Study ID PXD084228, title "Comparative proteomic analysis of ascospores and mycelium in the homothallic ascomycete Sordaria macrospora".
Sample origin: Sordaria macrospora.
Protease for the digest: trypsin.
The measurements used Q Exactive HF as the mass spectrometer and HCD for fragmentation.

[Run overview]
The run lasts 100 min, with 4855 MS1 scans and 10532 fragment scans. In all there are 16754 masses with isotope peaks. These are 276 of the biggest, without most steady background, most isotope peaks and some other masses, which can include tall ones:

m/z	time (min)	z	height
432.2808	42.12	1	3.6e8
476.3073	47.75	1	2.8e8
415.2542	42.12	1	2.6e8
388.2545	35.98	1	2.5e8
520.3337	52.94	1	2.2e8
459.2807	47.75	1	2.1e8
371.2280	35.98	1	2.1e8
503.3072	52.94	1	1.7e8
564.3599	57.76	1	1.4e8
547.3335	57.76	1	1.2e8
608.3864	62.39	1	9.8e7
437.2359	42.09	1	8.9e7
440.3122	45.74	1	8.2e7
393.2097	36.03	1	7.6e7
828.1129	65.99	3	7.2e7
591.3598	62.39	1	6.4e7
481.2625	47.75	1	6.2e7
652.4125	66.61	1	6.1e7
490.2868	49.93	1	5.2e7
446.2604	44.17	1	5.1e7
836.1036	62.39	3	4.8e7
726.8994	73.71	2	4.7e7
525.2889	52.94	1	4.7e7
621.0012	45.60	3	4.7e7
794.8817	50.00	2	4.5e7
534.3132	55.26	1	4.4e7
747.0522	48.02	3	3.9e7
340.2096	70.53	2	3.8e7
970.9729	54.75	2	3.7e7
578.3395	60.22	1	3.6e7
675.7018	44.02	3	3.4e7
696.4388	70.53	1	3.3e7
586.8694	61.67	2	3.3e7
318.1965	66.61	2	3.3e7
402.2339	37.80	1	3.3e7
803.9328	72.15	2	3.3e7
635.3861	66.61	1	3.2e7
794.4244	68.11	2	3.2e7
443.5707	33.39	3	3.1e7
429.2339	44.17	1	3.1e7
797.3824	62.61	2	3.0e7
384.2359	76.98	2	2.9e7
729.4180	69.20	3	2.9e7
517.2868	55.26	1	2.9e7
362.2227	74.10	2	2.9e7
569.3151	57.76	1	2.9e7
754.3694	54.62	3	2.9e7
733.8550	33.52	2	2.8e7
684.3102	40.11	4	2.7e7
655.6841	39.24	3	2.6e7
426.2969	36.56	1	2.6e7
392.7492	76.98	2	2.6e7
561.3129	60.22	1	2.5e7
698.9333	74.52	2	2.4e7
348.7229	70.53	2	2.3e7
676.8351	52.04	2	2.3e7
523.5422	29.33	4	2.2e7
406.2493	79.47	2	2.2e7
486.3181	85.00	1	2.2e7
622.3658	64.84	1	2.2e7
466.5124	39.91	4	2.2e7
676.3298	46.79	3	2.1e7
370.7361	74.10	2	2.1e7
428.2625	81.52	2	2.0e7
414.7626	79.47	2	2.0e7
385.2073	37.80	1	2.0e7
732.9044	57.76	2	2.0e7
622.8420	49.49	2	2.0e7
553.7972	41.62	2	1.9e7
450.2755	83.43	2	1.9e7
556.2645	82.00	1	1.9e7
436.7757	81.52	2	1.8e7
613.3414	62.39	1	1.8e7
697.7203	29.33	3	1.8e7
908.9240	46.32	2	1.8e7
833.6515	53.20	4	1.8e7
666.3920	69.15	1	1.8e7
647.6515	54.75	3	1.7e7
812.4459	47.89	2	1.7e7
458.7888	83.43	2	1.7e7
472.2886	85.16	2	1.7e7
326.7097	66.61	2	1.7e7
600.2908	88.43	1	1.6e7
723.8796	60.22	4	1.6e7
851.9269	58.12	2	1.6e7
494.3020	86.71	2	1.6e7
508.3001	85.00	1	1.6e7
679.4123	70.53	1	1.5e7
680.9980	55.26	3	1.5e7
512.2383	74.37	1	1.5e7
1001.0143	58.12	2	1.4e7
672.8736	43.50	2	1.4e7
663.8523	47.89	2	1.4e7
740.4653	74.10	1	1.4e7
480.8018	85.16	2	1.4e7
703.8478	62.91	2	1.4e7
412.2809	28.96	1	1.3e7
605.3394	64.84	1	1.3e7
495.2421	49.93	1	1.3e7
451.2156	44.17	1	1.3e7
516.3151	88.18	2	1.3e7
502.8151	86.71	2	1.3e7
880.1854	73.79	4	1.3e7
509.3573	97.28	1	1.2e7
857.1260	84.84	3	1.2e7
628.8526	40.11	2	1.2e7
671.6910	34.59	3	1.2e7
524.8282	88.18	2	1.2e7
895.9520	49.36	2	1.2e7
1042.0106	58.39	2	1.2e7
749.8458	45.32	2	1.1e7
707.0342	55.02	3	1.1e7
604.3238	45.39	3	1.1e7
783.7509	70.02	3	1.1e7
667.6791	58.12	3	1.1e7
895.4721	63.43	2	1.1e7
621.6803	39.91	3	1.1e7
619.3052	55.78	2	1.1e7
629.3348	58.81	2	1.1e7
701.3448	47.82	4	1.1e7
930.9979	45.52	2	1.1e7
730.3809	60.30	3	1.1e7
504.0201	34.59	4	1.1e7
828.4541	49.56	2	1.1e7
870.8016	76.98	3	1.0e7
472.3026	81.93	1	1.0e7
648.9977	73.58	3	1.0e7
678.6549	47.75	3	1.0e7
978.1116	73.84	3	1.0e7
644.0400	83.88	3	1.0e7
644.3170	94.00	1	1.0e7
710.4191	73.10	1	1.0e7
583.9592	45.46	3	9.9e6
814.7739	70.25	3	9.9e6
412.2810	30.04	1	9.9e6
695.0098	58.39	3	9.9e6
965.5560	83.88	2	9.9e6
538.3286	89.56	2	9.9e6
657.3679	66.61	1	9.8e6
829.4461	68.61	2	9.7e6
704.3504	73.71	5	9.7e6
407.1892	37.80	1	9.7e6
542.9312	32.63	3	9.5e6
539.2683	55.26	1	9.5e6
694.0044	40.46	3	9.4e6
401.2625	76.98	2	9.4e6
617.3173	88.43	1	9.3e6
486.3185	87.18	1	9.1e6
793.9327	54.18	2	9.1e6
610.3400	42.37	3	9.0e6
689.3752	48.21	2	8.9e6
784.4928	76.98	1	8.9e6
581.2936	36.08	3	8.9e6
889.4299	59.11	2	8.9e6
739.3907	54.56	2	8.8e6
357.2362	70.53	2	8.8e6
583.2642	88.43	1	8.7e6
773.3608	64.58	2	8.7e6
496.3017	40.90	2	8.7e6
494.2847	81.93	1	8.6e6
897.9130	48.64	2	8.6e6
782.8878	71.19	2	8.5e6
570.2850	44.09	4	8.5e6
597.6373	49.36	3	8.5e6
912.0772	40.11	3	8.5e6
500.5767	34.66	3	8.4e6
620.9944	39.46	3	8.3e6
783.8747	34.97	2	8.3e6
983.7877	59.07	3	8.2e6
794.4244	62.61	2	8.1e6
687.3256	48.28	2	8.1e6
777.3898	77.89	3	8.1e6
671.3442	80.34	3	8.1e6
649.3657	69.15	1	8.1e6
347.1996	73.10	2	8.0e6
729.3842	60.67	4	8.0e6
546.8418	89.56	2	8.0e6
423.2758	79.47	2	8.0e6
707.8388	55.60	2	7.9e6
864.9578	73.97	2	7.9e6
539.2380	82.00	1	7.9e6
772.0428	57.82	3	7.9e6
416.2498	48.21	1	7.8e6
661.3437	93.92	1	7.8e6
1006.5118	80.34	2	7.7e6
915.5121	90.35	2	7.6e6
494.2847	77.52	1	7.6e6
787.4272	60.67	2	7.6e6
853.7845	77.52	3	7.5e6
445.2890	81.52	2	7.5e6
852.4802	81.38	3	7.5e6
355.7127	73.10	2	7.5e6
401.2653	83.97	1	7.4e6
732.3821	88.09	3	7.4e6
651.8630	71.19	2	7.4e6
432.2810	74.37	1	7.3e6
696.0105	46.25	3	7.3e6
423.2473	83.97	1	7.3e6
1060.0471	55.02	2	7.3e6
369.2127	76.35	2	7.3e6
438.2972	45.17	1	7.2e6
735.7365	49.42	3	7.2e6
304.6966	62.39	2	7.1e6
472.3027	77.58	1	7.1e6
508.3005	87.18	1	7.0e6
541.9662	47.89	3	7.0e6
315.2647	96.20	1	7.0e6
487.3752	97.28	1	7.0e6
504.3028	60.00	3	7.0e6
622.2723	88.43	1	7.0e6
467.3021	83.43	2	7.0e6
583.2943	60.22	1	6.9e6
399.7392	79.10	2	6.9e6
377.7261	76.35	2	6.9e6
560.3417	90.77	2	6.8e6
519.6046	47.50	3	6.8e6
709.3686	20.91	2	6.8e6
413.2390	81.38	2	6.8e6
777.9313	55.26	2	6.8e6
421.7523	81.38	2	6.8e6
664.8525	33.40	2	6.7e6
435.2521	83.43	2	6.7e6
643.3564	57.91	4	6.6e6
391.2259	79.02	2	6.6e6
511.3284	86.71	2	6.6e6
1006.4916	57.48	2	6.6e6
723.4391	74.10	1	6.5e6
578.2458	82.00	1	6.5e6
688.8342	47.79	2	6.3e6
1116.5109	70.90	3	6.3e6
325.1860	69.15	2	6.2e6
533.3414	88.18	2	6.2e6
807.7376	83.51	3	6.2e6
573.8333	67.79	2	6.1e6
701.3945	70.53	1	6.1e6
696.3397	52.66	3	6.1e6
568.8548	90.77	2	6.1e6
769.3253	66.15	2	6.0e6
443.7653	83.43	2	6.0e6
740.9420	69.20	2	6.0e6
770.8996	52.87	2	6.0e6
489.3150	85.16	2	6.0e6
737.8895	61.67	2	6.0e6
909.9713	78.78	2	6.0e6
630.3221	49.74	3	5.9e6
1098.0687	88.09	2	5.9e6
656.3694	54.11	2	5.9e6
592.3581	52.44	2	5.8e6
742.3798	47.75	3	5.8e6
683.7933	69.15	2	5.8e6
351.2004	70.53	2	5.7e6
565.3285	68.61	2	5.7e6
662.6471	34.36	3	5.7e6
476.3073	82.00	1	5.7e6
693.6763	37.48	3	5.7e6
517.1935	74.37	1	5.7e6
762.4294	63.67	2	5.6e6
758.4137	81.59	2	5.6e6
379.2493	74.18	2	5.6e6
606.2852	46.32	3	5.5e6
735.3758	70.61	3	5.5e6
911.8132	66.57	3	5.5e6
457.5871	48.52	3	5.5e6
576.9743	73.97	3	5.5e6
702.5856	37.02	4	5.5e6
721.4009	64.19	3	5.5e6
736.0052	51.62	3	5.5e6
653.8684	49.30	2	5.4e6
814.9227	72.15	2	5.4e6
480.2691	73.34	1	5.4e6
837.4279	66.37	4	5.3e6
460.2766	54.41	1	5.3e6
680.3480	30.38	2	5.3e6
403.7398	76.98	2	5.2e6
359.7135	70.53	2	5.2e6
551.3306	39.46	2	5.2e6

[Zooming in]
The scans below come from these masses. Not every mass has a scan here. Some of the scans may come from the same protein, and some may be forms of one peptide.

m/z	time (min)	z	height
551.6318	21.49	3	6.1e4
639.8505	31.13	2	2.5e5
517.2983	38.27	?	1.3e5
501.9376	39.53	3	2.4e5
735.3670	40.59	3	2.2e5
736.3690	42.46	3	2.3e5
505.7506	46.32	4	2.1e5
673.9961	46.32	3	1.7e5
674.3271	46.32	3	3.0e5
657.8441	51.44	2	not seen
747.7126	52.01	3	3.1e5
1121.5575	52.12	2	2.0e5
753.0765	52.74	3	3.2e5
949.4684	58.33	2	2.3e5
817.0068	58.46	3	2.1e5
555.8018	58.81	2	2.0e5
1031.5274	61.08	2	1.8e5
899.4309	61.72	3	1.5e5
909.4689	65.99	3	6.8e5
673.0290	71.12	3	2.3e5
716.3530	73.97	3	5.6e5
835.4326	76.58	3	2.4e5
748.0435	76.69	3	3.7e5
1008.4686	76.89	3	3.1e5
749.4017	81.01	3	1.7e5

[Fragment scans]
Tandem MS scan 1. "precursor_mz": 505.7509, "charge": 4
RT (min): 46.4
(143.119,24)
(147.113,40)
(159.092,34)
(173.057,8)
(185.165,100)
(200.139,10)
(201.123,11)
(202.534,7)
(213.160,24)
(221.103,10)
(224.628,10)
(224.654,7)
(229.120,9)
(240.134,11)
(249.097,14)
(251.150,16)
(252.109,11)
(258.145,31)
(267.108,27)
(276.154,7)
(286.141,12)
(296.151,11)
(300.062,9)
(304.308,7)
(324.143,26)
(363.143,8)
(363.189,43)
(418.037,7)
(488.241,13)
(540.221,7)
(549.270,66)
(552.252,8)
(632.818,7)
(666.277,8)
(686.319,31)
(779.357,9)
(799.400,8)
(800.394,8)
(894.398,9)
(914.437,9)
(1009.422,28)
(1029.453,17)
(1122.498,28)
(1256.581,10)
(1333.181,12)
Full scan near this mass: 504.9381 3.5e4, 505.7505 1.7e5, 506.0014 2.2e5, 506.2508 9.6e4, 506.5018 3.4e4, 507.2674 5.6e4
Marked peaks: y1 (147.113) | y2 (276.154) | y3 (363.189) | y4 (549.270) | y5 (686.319) | y6 (799.400) | y7 (914.437) | y8 (1029.453) | y10 (1256.581) | b2 (213.160) | y2-H2O (258.145) | a2 (185.165) | int DG (173.057) | int LD-CO (201.123) | int LD (229.120) | int EH-H2O (249.097) | int LH (251.150) | int HN (252.109) | int EH (267.108) | int LDG (286.141) | int HW-CO (296.151) | int HW (324.143) | int HWSE (540.221) | int DLHW (552.252) | imm(W) (159.092)
Hits:
  VLDGIEHNLDDLHWSEK (firm)
Protein: Mannosyl-oligosaccharide glucosidase (SMACR_02532, A0A8S8ZRW4)

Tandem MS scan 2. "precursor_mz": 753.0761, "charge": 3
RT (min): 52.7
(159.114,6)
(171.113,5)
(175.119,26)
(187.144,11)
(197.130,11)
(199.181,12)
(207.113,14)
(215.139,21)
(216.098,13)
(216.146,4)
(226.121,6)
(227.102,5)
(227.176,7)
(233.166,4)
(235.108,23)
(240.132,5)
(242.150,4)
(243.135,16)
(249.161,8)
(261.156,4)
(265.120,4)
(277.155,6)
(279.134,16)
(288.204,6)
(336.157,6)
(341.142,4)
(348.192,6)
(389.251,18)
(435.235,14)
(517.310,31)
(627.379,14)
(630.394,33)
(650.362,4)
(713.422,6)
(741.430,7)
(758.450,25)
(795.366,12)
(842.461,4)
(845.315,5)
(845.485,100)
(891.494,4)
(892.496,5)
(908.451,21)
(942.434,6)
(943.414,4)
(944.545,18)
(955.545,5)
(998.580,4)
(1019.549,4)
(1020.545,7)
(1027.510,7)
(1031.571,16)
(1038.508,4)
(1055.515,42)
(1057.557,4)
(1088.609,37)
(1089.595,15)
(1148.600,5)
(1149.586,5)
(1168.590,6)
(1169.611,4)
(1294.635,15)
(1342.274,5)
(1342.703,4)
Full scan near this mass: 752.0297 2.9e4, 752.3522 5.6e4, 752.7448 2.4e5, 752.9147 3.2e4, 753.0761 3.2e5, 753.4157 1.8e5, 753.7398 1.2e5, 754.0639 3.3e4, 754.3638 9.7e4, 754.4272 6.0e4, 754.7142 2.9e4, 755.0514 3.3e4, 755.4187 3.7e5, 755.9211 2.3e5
Marked peaks: y1 (175.119) | y2 (288.204) | y3 (389.251) | y4 (517.310) | y5 (630.394) | y6 (758.450) | y7 (845.485) | y8 (944.545) | y10 (1088.609) | b2 (171.113) | b6 (650.362) | b8 (908.451) | b9 (1055.515) | b10 (1168.590) | y6-NH3 (741.430) | b12-H2O (1294.635) | int LT-CO (187.144) | int LT-H2O (197.130) | int LT (215.139) | int SQ (216.098) | int QL (242.150)
Hits:
  IGLTQHEEFLGSVSQLQTIR as its M+1 isotope (firm)
Protein: Exocyst complex component SEC15 (SMACR_08083, A0A8S8ZQI0)

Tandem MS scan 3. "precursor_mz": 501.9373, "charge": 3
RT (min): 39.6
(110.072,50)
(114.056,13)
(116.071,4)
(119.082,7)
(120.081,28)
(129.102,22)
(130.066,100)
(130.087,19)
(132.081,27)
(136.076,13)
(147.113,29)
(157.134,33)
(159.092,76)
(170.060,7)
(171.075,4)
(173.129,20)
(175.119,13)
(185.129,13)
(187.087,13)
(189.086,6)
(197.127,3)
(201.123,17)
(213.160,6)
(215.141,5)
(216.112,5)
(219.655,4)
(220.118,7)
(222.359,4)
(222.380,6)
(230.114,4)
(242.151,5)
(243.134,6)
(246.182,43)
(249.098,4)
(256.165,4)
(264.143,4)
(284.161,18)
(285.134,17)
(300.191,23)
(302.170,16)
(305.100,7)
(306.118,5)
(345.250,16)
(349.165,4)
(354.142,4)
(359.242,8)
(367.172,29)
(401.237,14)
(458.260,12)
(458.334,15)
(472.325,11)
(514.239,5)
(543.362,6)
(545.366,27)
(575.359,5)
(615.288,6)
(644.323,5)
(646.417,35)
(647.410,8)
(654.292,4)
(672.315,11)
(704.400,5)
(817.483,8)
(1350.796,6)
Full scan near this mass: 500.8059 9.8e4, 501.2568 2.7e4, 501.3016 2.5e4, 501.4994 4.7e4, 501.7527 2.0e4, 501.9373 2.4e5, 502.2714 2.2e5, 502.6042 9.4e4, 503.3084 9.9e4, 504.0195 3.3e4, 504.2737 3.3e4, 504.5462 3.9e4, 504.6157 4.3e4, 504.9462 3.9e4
Marked peaks: y1 (147.113) | y2 (246.182) | y3 (345.250) | y3++ (173.129) | y4 (458.334) | y5 (545.366) | y6 (646.417) | b2 (230.114) | b3 (367.172) | b4 (514.239) | b5 (615.288) | b6 (672.315) | y1-H2O (129.102) | y1-NH3 (130.087) | b3-H2O (349.165) | int TS-H2O (171.075) | int TS (189.086) | int SL (201.123) | int LV (213.160) | int TSL-H2O (284.161) | int HF (285.134) | int SLV (300.191) | int TSL (302.170) | int TSLV (401.237) | imm(H) (110.072) | imm(F) (120.081) | imm(W) (159.092)
Hits:
  TQHFTGWTSLVVK (firm)
Protein: Mannosyl-oligosaccharide glucosidase (SMACR_02532, A0A8S8ZRW4)

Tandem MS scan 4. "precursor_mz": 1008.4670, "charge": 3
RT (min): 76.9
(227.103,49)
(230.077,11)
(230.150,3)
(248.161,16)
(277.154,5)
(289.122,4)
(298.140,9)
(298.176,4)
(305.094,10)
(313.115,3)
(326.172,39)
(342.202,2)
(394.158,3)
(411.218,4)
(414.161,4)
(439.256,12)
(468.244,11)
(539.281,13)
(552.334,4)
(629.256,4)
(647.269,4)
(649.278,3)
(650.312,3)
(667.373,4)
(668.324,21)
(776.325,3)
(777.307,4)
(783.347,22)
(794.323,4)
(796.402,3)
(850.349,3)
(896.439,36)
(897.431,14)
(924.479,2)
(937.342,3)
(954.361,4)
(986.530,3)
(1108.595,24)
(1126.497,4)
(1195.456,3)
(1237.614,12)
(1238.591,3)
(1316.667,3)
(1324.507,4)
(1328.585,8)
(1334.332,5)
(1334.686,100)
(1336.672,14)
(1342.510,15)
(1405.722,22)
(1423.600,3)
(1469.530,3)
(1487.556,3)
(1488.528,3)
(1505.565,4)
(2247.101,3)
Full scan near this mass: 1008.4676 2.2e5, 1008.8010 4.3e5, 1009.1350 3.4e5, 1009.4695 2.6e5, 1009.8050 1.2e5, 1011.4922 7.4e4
Marked peaks: y2 (248.161) | y3 (411.218) | y4 (468.244) | y5 (539.281) | y6 (668.324) | y7 (783.347) | y8 (896.439) | y10 (1108.595) | y11 (1237.614) | y12 (1334.686) | y13 (1405.722) | b2 (230.077) | b6 (647.269) | b7 (794.323) | b8 (954.361) | b12 (1342.510) | b13 (1505.565) | y2-H2O (230.150) | y6-H2O (650.312) | y12-H2O (1316.667) | y16-NH3++ (897.431) | b3-H2O (313.115) | b4-H2O (414.161) | b6-H2O (629.256) | b7-H2O (776.325) | b7-NH3 (777.307) | b8-NH3 (937.342) | b11-H2O (1195.456) | b12-H2O (1324.507) | b13-H2O (1487.556) | int PE (227.103) | int YL (277.154) | int APE (298.140) | int PEV (326.172) | int EVL (342.202) | int TEY (394.158) | int PEVL (439.256)
Hits:
  NDTTNTFC[+57.0215]GTTEYLAPEVLLDEAGYTK (firm)
Protein: non-specific serine/threonine protein kinase (SMACR_02921, A0A8S8ZXD3)

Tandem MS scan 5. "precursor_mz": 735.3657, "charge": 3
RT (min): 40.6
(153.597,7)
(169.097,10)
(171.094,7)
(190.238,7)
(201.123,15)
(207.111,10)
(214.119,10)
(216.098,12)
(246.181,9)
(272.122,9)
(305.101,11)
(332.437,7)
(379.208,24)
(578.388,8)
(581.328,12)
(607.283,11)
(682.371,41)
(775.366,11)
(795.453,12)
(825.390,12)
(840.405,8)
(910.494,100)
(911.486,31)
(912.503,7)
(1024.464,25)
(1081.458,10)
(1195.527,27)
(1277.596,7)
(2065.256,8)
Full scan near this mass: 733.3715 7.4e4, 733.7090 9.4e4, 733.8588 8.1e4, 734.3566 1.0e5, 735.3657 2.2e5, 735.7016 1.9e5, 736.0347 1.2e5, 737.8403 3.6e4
Marked peaks: y2 (246.181) | y5 (581.328) | y6 (682.371) | y7 (795.453) | y8 (910.494) | b3 (214.119) | b10 (1024.464) | b12 (1195.527) | b13-NH3 (1277.596) | int SI (201.123) | int QS (216.098) | int GVD (272.122)
Hits:
  GGVQSIHDTENGVDITTSFVK (good)
Protein: Mannosyl-oligosaccharide glucosidase (SMACR_02532, A0A8S8ZRW4)

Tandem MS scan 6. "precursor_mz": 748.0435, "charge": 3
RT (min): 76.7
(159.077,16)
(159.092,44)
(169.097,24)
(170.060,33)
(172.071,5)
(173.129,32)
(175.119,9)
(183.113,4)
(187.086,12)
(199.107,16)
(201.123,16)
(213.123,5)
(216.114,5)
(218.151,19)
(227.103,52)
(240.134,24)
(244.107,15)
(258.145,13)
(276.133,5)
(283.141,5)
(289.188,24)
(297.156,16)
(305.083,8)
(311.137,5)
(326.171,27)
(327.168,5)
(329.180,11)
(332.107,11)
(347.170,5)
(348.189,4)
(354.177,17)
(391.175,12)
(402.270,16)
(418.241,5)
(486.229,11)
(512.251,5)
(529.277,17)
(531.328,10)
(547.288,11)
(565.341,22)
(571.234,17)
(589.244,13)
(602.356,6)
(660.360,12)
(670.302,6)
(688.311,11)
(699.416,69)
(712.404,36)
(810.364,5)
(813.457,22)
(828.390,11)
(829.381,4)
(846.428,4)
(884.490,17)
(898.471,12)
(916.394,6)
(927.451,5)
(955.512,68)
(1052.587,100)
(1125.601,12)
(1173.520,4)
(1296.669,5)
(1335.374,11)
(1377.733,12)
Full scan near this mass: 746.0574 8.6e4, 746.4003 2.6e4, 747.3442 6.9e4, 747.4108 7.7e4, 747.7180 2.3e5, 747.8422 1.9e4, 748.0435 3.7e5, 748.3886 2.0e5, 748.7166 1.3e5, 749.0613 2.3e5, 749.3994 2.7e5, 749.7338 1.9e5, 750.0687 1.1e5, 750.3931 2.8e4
Marked peaks: none
Hits: none found

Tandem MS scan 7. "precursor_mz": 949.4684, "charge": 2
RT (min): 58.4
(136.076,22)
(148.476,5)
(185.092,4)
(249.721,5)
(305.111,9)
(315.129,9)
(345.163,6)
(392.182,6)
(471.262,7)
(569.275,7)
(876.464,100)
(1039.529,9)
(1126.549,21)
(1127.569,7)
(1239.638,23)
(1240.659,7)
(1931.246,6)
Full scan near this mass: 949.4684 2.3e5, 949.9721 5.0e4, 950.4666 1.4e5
Marked peaks: y4 (569.275) | y7 (876.464) | y8 (1039.529) | y9 (1126.549) | y10 (1239.638) | b4 (315.129) | int YPPL (471.262) | imm(Y) (136.076)
Hits:
  AAGDAC[+57.0215]IISYPPLYC[+57.0215]VK (good)
Protein: SPRY domain-containing protein (SMACR_00196, A0A8S9A6K9)

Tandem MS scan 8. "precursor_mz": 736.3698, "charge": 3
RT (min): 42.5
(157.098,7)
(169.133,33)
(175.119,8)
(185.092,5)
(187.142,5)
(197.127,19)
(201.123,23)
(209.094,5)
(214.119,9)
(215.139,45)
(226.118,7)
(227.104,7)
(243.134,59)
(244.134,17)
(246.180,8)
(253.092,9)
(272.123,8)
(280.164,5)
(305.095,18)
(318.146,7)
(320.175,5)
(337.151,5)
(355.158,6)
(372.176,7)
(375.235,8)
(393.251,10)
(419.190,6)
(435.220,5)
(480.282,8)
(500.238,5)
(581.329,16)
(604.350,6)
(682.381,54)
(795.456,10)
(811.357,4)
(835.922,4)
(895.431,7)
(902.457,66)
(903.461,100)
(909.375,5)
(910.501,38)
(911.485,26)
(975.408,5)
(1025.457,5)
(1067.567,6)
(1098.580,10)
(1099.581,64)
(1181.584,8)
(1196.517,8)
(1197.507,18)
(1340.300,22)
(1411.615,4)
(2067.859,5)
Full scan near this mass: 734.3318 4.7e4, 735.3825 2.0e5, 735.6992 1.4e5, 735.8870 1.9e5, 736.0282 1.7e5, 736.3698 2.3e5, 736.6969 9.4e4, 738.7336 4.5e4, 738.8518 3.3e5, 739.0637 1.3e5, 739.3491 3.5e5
Marked peaks: y2 (246.180) | y3 (393.251) | y3++ (197.127) | y4 (480.282) | y5 (581.329) | y6 (682.381) | y7 (795.456) | y8 (910.501) | y11 (1181.584) | b3 (214.119) | b9 (895.431) | b12 (1196.517) | int N[+0.9840]GV (272.123) | int TSFV (435.220)
Hits:
  GGVQSIHDTEN[+0.9840]GVDITTSFVK as its M+2 isotope (tentative)
  GGVQSIHDTENGVDITTSFVK as its M+3 isotope (speculative)
Either deamidation, or the instrument picked a heavier isotope.
Protein: Mannosyl-oligosaccharide glucosidase (SMACR_02532, A0A8S8ZRW4)

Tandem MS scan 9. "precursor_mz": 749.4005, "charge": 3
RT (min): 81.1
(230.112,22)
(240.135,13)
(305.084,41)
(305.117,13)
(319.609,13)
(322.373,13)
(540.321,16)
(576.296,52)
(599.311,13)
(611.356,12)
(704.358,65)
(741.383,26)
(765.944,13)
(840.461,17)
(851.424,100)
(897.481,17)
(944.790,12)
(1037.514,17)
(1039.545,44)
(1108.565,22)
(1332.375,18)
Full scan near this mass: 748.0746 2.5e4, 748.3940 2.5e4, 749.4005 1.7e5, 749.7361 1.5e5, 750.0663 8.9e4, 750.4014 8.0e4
Marked peaks: y6 (576.296) | y8 (704.358) | y9 (851.424) | y11 (1037.514) | y12 (1108.565) | b3 (230.112) | b8 (599.311) | b10 (741.383) | b11 (840.461) | b12 (897.481) | b14 (1039.545)
Hits:
  TGAAGAAVAAVGAAVASVFGAGATEAK (good)
Protein: tRNA-dihydrouridine(16/17) synthase [NAD(P)(+)] (SMACR_00151, A0A8S8ZJ44)

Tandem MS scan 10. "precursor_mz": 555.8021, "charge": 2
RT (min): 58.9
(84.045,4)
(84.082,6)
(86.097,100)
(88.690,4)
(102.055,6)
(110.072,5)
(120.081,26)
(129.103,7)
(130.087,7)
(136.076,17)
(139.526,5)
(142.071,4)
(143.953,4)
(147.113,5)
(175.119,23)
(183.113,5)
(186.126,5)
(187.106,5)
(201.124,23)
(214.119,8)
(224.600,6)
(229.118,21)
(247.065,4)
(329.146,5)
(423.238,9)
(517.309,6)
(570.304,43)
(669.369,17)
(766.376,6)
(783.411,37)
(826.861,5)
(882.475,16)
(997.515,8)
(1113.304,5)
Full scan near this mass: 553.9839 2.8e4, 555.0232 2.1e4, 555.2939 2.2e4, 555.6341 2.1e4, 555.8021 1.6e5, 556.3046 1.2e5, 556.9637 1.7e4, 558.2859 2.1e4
Marked peaks: y1 (175.119) | y3 (423.238) | y4 (570.304) | y5 (669.369) | y6 (783.411) | y7 (882.475) | y8 (997.515) | b2 (229.118) | y6-NH3 (766.376) | a2 (201.124) | int VN-CO (186.126) | int VN (214.119) | int DVN (329.146) | imm(L/I) (86.097) | imm(F) (120.081)
Hits:
  LDVNVFFTR (firm)
Protein: SPRY domain-containing protein (SMACR_00196, A0A8S9A6K9)

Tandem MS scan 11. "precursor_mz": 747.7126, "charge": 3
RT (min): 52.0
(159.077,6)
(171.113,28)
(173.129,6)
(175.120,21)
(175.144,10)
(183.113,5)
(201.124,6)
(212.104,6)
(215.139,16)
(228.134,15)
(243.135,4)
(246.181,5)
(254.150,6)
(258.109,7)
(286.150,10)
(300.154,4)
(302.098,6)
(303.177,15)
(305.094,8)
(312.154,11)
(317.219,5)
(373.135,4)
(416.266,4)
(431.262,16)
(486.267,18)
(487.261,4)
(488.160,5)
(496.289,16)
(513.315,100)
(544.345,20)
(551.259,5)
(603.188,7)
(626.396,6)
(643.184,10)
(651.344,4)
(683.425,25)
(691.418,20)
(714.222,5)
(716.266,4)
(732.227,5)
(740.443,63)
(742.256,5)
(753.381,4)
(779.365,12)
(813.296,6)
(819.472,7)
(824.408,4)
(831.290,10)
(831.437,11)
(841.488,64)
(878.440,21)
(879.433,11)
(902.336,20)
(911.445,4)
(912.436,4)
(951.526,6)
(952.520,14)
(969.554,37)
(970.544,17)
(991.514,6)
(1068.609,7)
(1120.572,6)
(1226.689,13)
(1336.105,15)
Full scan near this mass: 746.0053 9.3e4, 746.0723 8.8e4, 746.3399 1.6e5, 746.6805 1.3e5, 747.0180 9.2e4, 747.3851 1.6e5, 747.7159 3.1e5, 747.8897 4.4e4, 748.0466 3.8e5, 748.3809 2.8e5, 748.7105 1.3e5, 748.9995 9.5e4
Marked peaks: y1 (175.120) | y2 (303.177) | y3 (416.266) | y4 (513.315) | y5 (626.396) | y6 (683.425) | y7 (740.443) | y8 (841.488) | y9 (969.554) | y10 (1068.609) | y12 (1226.689) | b2 (171.113) | b3 (300.154) | b8 (831.290) | b9 (902.336) | y2-NH3 (286.150) | y4-NH3 (496.289) | y9-H2O (951.526) | y9-NH3 (952.520) | b7-H2O (742.256) | b8-H2O (813.296) | int SA (159.077) | int IS-CO (173.129) | int IS-H2O (183.113) | int IS (201.124) | int VQ (228.134) | int DAA (258.109) | int DDA (302.098) | int DDAA (373.135)
Hits:
  AVEDDDDAAISAVQTGGIPIQR (good)
Protein: non-specific serine/threonine protein kinase (SMACR_02921, A0A8S8ZXD3)

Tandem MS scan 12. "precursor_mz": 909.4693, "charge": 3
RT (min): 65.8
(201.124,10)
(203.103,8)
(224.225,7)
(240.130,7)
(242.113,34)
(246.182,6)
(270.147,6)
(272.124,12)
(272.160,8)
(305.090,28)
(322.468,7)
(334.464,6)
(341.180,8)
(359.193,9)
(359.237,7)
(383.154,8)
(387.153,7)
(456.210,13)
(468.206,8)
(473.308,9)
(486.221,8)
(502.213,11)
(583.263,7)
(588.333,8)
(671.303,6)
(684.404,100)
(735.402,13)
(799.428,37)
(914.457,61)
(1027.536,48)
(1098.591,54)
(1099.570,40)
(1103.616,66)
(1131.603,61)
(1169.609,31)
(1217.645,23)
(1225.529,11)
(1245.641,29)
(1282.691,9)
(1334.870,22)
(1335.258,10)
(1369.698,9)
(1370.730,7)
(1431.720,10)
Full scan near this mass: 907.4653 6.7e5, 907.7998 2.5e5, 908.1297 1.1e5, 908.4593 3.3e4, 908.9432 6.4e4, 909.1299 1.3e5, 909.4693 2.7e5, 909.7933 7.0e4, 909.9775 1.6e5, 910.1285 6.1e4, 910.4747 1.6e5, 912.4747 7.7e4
Marked peaks: y3 (359.237) | y6 (684.404) | y7 (799.428) | y8 (914.457) | y9 (1027.536) | y10 (1098.591) | y11 (1169.609) | y12 (1282.691) | b4 (387.153) | b5 (486.221) | b7 (671.303) | b5-H2O (468.206) | b13-H2O (1225.529) | int SL (201.124) | int SLA (272.160) | int GTSL (359.193)
Hits:
  AEGEVANAQQGTSLSLAAIDDPVELAR as its M+1 isotope (good)
Protein: Nucleoporin-interacting protein NIC96 (SMACR_02409, A0A8S8ZKL7)

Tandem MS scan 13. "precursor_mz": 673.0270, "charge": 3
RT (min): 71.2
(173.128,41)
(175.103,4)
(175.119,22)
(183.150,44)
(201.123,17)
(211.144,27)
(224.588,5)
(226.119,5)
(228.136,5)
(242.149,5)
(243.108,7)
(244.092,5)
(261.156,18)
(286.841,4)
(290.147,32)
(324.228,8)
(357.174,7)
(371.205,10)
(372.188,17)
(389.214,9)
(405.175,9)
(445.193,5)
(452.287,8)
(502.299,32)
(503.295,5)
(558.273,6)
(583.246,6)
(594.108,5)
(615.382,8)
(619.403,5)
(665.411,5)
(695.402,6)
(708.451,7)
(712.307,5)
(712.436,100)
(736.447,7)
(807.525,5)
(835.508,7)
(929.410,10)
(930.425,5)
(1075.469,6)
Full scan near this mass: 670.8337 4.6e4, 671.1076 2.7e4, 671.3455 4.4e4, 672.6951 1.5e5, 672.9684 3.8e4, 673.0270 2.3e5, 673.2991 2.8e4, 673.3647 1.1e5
Marked peaks: y2 (261.156) | y3 (389.214) | y4 (502.299) | y5 (615.382) | y6 (712.436) | b2 (201.123) | b4 (445.193) | b5 (558.273) | y3-H2O (371.205) | y3-NH3 (372.188) | y6-NH3 (695.402) | a2 (173.128) | int PI-CO (183.150) | int PI (211.144) | int LQ (242.149) | int QN (243.108) | int NE (244.092) | int PII (324.228) | int DLQ (357.174) | int PIIQ (452.287)
Hits:
  SLEDLQNEYLVPIIQNK as its M+1 isotope (good)
Protein: Exocyst complex component SEC15 (SMACR_08083, A0A8S8ZQI0)

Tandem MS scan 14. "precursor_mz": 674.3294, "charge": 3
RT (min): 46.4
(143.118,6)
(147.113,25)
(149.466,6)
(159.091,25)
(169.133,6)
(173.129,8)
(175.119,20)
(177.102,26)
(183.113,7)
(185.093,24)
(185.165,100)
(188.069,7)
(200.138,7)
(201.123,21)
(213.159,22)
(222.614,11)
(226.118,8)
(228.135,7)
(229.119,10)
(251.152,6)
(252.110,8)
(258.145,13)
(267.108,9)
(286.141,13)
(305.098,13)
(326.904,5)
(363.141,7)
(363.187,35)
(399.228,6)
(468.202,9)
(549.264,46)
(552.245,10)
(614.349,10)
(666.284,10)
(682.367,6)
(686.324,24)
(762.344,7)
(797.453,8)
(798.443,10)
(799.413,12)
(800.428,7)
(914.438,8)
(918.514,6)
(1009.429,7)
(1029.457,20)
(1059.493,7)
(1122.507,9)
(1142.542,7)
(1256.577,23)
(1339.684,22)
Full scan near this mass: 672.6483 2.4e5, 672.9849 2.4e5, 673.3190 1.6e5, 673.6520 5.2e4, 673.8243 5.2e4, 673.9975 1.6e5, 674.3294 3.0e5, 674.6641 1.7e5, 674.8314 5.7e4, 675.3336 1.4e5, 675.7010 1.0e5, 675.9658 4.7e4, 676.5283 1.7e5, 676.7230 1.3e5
Marked peaks: y1 (147.113) | y3 (363.187) | y4 (549.264) | y5 (686.324) | y6 (799.413) | y7 (914.438) | y8 (1029.457) | y9 (1142.542) | y10 (1256.577) | b2 (213.159) | y2-H2O (258.145) | a2 (185.165) | int NL-CO (200.138) | int LD-CO (201.123) | int NL (228.135) | int LD (229.119) | int LH (251.152) | int HN (252.110) | int EH (267.108) | int LDG (286.141) | imm(W) (159.091)
Hits:
  VLDGIEHNLDDLHWSEK as its M+1 isotope (tentative)
  VLDGIEHN[+0.9840]LDDLHWSEK (speculative)
Either deamidation, or the instrument picked a heavier isotope.
Protein: Mannosyl-oligosaccharide glucosidase (SMACR_02532, A0A8S8ZRW4)

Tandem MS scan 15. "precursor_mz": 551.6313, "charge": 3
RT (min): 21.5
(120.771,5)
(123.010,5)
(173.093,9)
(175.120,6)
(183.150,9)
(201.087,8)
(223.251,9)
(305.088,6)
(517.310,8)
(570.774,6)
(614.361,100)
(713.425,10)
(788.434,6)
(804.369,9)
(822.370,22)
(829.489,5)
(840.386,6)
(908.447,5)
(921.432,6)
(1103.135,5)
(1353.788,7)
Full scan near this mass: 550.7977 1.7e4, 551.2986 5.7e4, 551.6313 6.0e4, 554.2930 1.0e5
Marked peaks: none
Hits: unassigned

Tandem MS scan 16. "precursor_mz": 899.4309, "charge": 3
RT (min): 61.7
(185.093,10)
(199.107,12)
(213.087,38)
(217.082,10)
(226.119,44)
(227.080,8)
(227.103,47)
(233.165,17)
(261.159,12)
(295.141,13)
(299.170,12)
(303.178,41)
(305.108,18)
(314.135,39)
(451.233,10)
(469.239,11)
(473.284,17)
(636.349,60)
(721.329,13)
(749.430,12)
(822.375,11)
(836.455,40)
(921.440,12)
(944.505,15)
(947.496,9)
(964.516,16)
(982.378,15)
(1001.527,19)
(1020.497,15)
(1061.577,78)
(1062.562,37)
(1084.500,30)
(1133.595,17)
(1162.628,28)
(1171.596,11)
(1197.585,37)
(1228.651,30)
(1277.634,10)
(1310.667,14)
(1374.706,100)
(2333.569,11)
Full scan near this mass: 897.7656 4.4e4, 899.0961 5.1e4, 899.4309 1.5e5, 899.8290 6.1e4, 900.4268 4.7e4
Marked peaks: none
Hits: no reliable match

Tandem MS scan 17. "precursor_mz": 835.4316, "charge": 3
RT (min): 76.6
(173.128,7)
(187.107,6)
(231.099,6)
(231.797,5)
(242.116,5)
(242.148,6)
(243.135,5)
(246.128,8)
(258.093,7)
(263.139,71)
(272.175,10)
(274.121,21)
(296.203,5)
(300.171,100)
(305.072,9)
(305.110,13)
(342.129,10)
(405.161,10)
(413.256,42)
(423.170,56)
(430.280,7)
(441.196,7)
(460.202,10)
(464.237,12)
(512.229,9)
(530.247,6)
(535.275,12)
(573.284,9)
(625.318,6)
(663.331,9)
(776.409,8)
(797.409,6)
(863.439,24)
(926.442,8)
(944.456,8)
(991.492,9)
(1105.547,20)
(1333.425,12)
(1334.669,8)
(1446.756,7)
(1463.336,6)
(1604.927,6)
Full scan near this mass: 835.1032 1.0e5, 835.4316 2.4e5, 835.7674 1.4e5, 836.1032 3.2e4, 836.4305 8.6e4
Marked peaks: y4 (464.237) | y5 (535.275) | y6 (663.331) | y7 (776.409) | y8 (863.439) | y9 (991.492) | y10 (1105.547) | y13 (1446.756) | b5 (530.247) | b9 (944.456) | b3-H2O (342.129) | b4-H2O (441.196) | b5-H2O (512.229) | b6-H2O (625.318) | b8-H2O (797.409) | b9-H2O (926.442) | a2 (231.099)
Hits:
  EETVALTAEILDLNQSIQASTEK as its M+1 isotope (good)
Protein: Exocyst complex component SEC15 (SMACR_08083, A0A8S8ZQI0)

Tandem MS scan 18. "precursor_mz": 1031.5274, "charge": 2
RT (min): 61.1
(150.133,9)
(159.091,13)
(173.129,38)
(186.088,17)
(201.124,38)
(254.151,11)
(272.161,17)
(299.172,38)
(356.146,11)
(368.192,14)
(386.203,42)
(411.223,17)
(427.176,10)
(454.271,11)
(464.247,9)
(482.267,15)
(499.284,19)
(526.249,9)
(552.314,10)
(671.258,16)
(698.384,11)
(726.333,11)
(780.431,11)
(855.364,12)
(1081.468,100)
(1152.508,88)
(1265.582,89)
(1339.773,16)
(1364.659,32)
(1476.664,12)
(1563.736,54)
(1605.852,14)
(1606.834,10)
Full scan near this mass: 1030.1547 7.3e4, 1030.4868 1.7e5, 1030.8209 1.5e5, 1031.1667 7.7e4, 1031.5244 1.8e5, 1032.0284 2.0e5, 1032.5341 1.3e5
Marked peaks: y3 (411.223) | y4 (526.249) | y6 (726.333) | y7 (855.364) | y9 (1081.468) | y10 (1152.508) | y11 (1265.582) | y12 (1364.659) | y14 (1563.736) | b2 (201.124) | b3 (272.161) | b4 (386.203) | b5 (499.284) | b7 (698.384) | b3-H2O (254.151) | b4-H2O (368.192) | b5-NH3 (482.267) | b6-H2O (552.314) | b8-NH3 (780.431) | a2 (173.129) | int AN (186.088) | int LAN (299.172) | int PEE (356.146)
Hits:
  SLANIAQVIAPEEAEDYTK (firm)
Protein: Mannosyl-oligosaccharide glucosidase (SMACR_02532, A0A8S8ZRW4)

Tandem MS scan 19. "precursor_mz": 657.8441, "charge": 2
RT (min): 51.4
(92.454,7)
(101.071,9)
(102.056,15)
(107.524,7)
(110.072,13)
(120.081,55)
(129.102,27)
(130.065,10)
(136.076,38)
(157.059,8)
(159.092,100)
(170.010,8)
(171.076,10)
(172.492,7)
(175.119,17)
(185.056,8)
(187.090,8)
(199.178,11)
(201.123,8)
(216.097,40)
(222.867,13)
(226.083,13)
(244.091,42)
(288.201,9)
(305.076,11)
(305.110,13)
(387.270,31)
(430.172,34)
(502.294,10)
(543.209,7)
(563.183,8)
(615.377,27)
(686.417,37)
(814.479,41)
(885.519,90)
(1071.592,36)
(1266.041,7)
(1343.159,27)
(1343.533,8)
Marked peaks: y1 (175.119) | y2 (288.201) | y3 (387.270) | y4 (502.294) | y5 (615.377) | y6 (686.417) | y7 (814.479) | y8 (885.519) | y9 (1071.592) | b2 (244.091) | b3 (430.172) | b2-H2O (226.083) | a2 (216.097) | imm(Q) (101.071) | imm(E) (102.056) | imm(W) (159.092)
Hits:
  NEWAQAIDVIR (firm)
Protein: Nucleoporin-interacting protein NIC96 (SMACR_02409, A0A8S8ZKL7)

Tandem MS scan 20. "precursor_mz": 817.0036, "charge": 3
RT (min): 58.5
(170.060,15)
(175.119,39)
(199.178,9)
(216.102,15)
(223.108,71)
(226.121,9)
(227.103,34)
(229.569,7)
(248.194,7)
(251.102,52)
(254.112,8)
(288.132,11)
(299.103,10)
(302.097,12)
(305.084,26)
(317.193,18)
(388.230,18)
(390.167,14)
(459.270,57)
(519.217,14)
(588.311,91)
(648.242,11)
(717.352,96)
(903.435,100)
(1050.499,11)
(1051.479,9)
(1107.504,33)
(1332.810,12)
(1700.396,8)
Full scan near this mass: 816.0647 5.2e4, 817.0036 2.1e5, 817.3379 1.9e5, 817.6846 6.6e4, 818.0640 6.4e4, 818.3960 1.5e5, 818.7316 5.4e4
Marked peaks: y1 (175.119) | y3 (317.193) | y4 (388.230) | y5 (459.270) | y6 (588.311) | y7 (717.352) | y8 (903.435) | y9 (1050.499) | b2 (251.102) | a2 (223.108) | int PE (227.103) | int DEG (302.097) | int PEY (390.167)
Hits:
  SYAPEYEEEDEGFWEEAAAAR (good)
Protein: Mannosyl-oligosaccharide glucosidase (SMACR_02532, A0A8S8ZRW4)

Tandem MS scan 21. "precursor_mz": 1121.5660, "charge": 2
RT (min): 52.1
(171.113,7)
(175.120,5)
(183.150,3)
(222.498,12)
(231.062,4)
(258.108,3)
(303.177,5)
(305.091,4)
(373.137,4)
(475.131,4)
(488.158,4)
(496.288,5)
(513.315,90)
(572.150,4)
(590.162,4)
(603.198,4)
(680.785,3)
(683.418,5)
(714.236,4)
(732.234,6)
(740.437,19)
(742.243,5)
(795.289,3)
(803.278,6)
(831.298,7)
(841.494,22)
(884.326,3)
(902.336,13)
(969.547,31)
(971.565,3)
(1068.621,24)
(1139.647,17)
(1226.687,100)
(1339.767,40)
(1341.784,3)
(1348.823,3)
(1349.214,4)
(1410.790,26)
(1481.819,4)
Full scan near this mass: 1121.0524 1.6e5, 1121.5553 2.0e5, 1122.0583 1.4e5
Marked peaks: y1 (175.120) | y2 (303.177) | y4 (513.315) | y6 (683.418) | y7 (740.437) | y8 (841.494) | y9 (969.547) | y10 (1068.621) | y11 (1139.647) | y12 (1226.687) | y13 (1339.767) | y14 (1410.790) | y15 (1481.819) | b2 (171.113) | b8 (831.298) | b9 (902.336) | y4-NH3 (496.288) | b7-H2O (742.243) | b9-H2O (884.326) | int DD (231.062) | int DAA (258.108) | int DDAA (373.137) | int EDDD (475.131)
Hits:
  AVEDDDDAAISAVQTGGIPIQR as its M+1 isotope (firm)
Protein: non-specific serine/threonine protein kinase (SMACR_02921, A0A8S8ZXD3)

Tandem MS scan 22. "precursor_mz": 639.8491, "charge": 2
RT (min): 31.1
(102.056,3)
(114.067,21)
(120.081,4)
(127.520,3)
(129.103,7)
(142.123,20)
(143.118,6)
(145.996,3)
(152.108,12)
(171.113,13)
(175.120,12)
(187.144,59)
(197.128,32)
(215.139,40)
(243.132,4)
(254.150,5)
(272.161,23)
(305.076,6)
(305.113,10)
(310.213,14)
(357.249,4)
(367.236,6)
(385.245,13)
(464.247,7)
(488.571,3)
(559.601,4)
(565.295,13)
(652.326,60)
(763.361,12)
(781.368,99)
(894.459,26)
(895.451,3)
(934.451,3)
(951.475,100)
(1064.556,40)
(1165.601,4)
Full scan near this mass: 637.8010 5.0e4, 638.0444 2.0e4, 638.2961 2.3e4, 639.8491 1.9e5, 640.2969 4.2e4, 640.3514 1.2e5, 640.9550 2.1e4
Marked peaks: y1 (175.120) | y4 (464.247) | y5 (565.295) | y6 (652.326) | y7 (781.368) | y8 (894.459) | y9 (951.475) | y10 (1064.556) | y11 (1165.601) | b2 (215.139) | b4 (385.245) | y7-H2O (763.361) | y9-NH3 (934.451) | b2-H2O (197.128) | b3-H2O (310.213) | b4-H2O (367.236) | a2 (187.144) | a4 (357.249) | int LG-CO (143.118) | int LG (171.113) | int IE (243.132) | int TLG-H2O (254.150) | int TLG (272.161) | imm(E) (102.056)
Hits:
  LTLGIESTTTSR (firm)
Protein: Exocyst complex component SEC15 (SMACR_08083, A0A8S8ZQI0)

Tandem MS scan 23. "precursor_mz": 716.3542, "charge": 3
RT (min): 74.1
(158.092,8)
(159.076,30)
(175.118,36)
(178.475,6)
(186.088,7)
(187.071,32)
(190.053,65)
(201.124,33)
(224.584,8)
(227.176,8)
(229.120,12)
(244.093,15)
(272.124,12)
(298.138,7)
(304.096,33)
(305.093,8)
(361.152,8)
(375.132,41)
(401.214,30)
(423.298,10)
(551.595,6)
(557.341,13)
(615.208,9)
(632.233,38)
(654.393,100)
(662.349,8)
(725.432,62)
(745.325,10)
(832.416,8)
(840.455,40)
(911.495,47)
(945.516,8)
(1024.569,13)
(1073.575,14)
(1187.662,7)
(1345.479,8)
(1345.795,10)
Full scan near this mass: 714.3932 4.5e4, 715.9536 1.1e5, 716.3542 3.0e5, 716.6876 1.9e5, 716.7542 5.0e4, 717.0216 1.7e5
Marked peaks: none
Hits: no confident match

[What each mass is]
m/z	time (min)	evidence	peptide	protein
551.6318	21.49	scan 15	no label	-
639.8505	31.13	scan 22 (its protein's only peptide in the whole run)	LTLGIESTTTSR	Exocyst complex component SEC15 (A0A8S8ZQI0) (rests on one peptide)
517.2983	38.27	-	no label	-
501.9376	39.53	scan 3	TQHFTGWTSLVVK	Mannosyl-oligosaccharide glucosidase (A0A8S8ZRW4)
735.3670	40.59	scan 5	GGVQSIHDTENGVDITTSFVK	Mannosyl-oligosaccharide glucosidase (A0A8S8ZRW4)
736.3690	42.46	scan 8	GGVQSIHDTEN[+0.9840]GVDITTSFVK as its M+2 isotope (uncertain)	Mannosyl-oligosaccharide glucosidase (A0A8S8ZRW4)
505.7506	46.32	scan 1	VLDGIEHNLDDLHWSEK	Mannosyl-oligosaccharide glucosidase (A0A8S8ZRW4)
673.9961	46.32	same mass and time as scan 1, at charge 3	VLDGIEHNLDDLHWSEK	Mannosyl-oligosaccharide glucosidase (A0A8S8ZRW4)
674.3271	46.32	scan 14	VLDGIEHNLDDLHWSEK as its M+1 isotope (uncertain)	Mannosyl-oligosaccharide glucosidase (A0A8S8ZRW4)
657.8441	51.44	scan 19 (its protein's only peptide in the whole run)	NEWAQAIDVIR	Nucleoporin-interacting protein NIC96 (A0A8S8ZKL7) (rests on one peptide)
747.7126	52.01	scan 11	AVEDDDDAAISAVQTGGIPIQR	non-specific serine/threonine protein kinase (A0A8S8ZXD3)
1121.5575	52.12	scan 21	AVEDDDDAAISAVQTGGIPIQR as its M+1 isotope	non-specific serine/threonine protein kinase (A0A8S8ZXD3)
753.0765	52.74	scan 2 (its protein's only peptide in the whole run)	IGLTQHEEFLGSVSQLQTIR as its M+1 isotope	Exocyst complex component SEC15 (A0A8S8ZQI0) (rests on one peptide)
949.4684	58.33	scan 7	AAGDAC[+57.0215]IISYPPLYC[+57.0215]VK	SPRY domain-containing protein (A0A8S9A6K9)
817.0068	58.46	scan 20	SYAPEYEEEDEGFWEEAAAAR	Mannosyl-oligosaccharide glucosidase (A0A8S8ZRW4)
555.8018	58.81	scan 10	LDVNVFFTR	SPRY domain-containing protein (A0A8S9A6K9)
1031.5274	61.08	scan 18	SLANIAQVIAPEEAEDYTK	Mannosyl-oligosaccharide glucosidase (A0A8S8ZRW4)
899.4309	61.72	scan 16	no label	-
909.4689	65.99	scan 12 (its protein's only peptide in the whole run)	AEGEVANAQQGTSLSLAAIDDPVELAR as its M+1 isotope	Nucleoporin-interacting protein NIC96 (A0A8S8ZKL7) (rests on one peptide)
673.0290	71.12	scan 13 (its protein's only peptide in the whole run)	SLEDLQNEYLVPIIQNK as its M+1 isotope	Exocyst complex component SEC15 (A0A8S8ZQI0) (rests on one peptide)
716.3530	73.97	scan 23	no label	-
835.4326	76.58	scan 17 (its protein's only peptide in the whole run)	EETVALTAEILDLNQSIQASTEK as its M+1 isotope	Exocyst complex component SEC15 (A0A8S8ZQI0) (rests on one peptide)
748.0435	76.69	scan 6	no label	-
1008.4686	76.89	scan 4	NDTTNTFC[+57.0215]GTTEYLAPEVLLDEAGYTK	non-specific serine/threonine protein kinase (A0A8S8ZXD3)
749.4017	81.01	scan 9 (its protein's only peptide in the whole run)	TGAAGAAVAAVGAAVASVFGAGATEAK	tRNA-dihydrouridine(16/17) synthase [NAD(P)(+)] (A0A8S8ZJ44) (rests on one peptide)

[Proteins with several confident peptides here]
- Scans 1, 3, 5, 8, 14, 18 and 20: 5 peptides of Mannosyl-oligosaccharide glucosidase (SMACR_02532, A0A8S8ZRW4). These scans cover residues 113-133, 375-395, 614-649 and 795-807 of its 832 residues.
- Scans 2, 13, 17 and 22: 4 peptides of Exocyst complex component SEC15 (SMACR_08083, A0A8S8ZQI0). These scans cover residues 65-107, 160-176 and 751-762 of its 777 residues.
- Scans 4, 11 and 21: 2 peptides of non-specific serine/threonine protein kinase (SMACR_02921, A0A8S8ZXD3). These scans cover residues 148-169 and 454-480 of its 704 residues.
- Scans 7 and 10: 2 peptides of SPRY domain-containing protein (SMACR_00196, A0A8S9A6K9). These scans cover residues 298-314 and 425-433 of its 492 residues.
- Scans 12 and 19: 2 peptides of Nucleoporin-interacting protein NIC96 (SMACR_02409, A0A8S8ZKL7). These scans cover residues 980-1006 and 1046-1056 of its 1160 residues.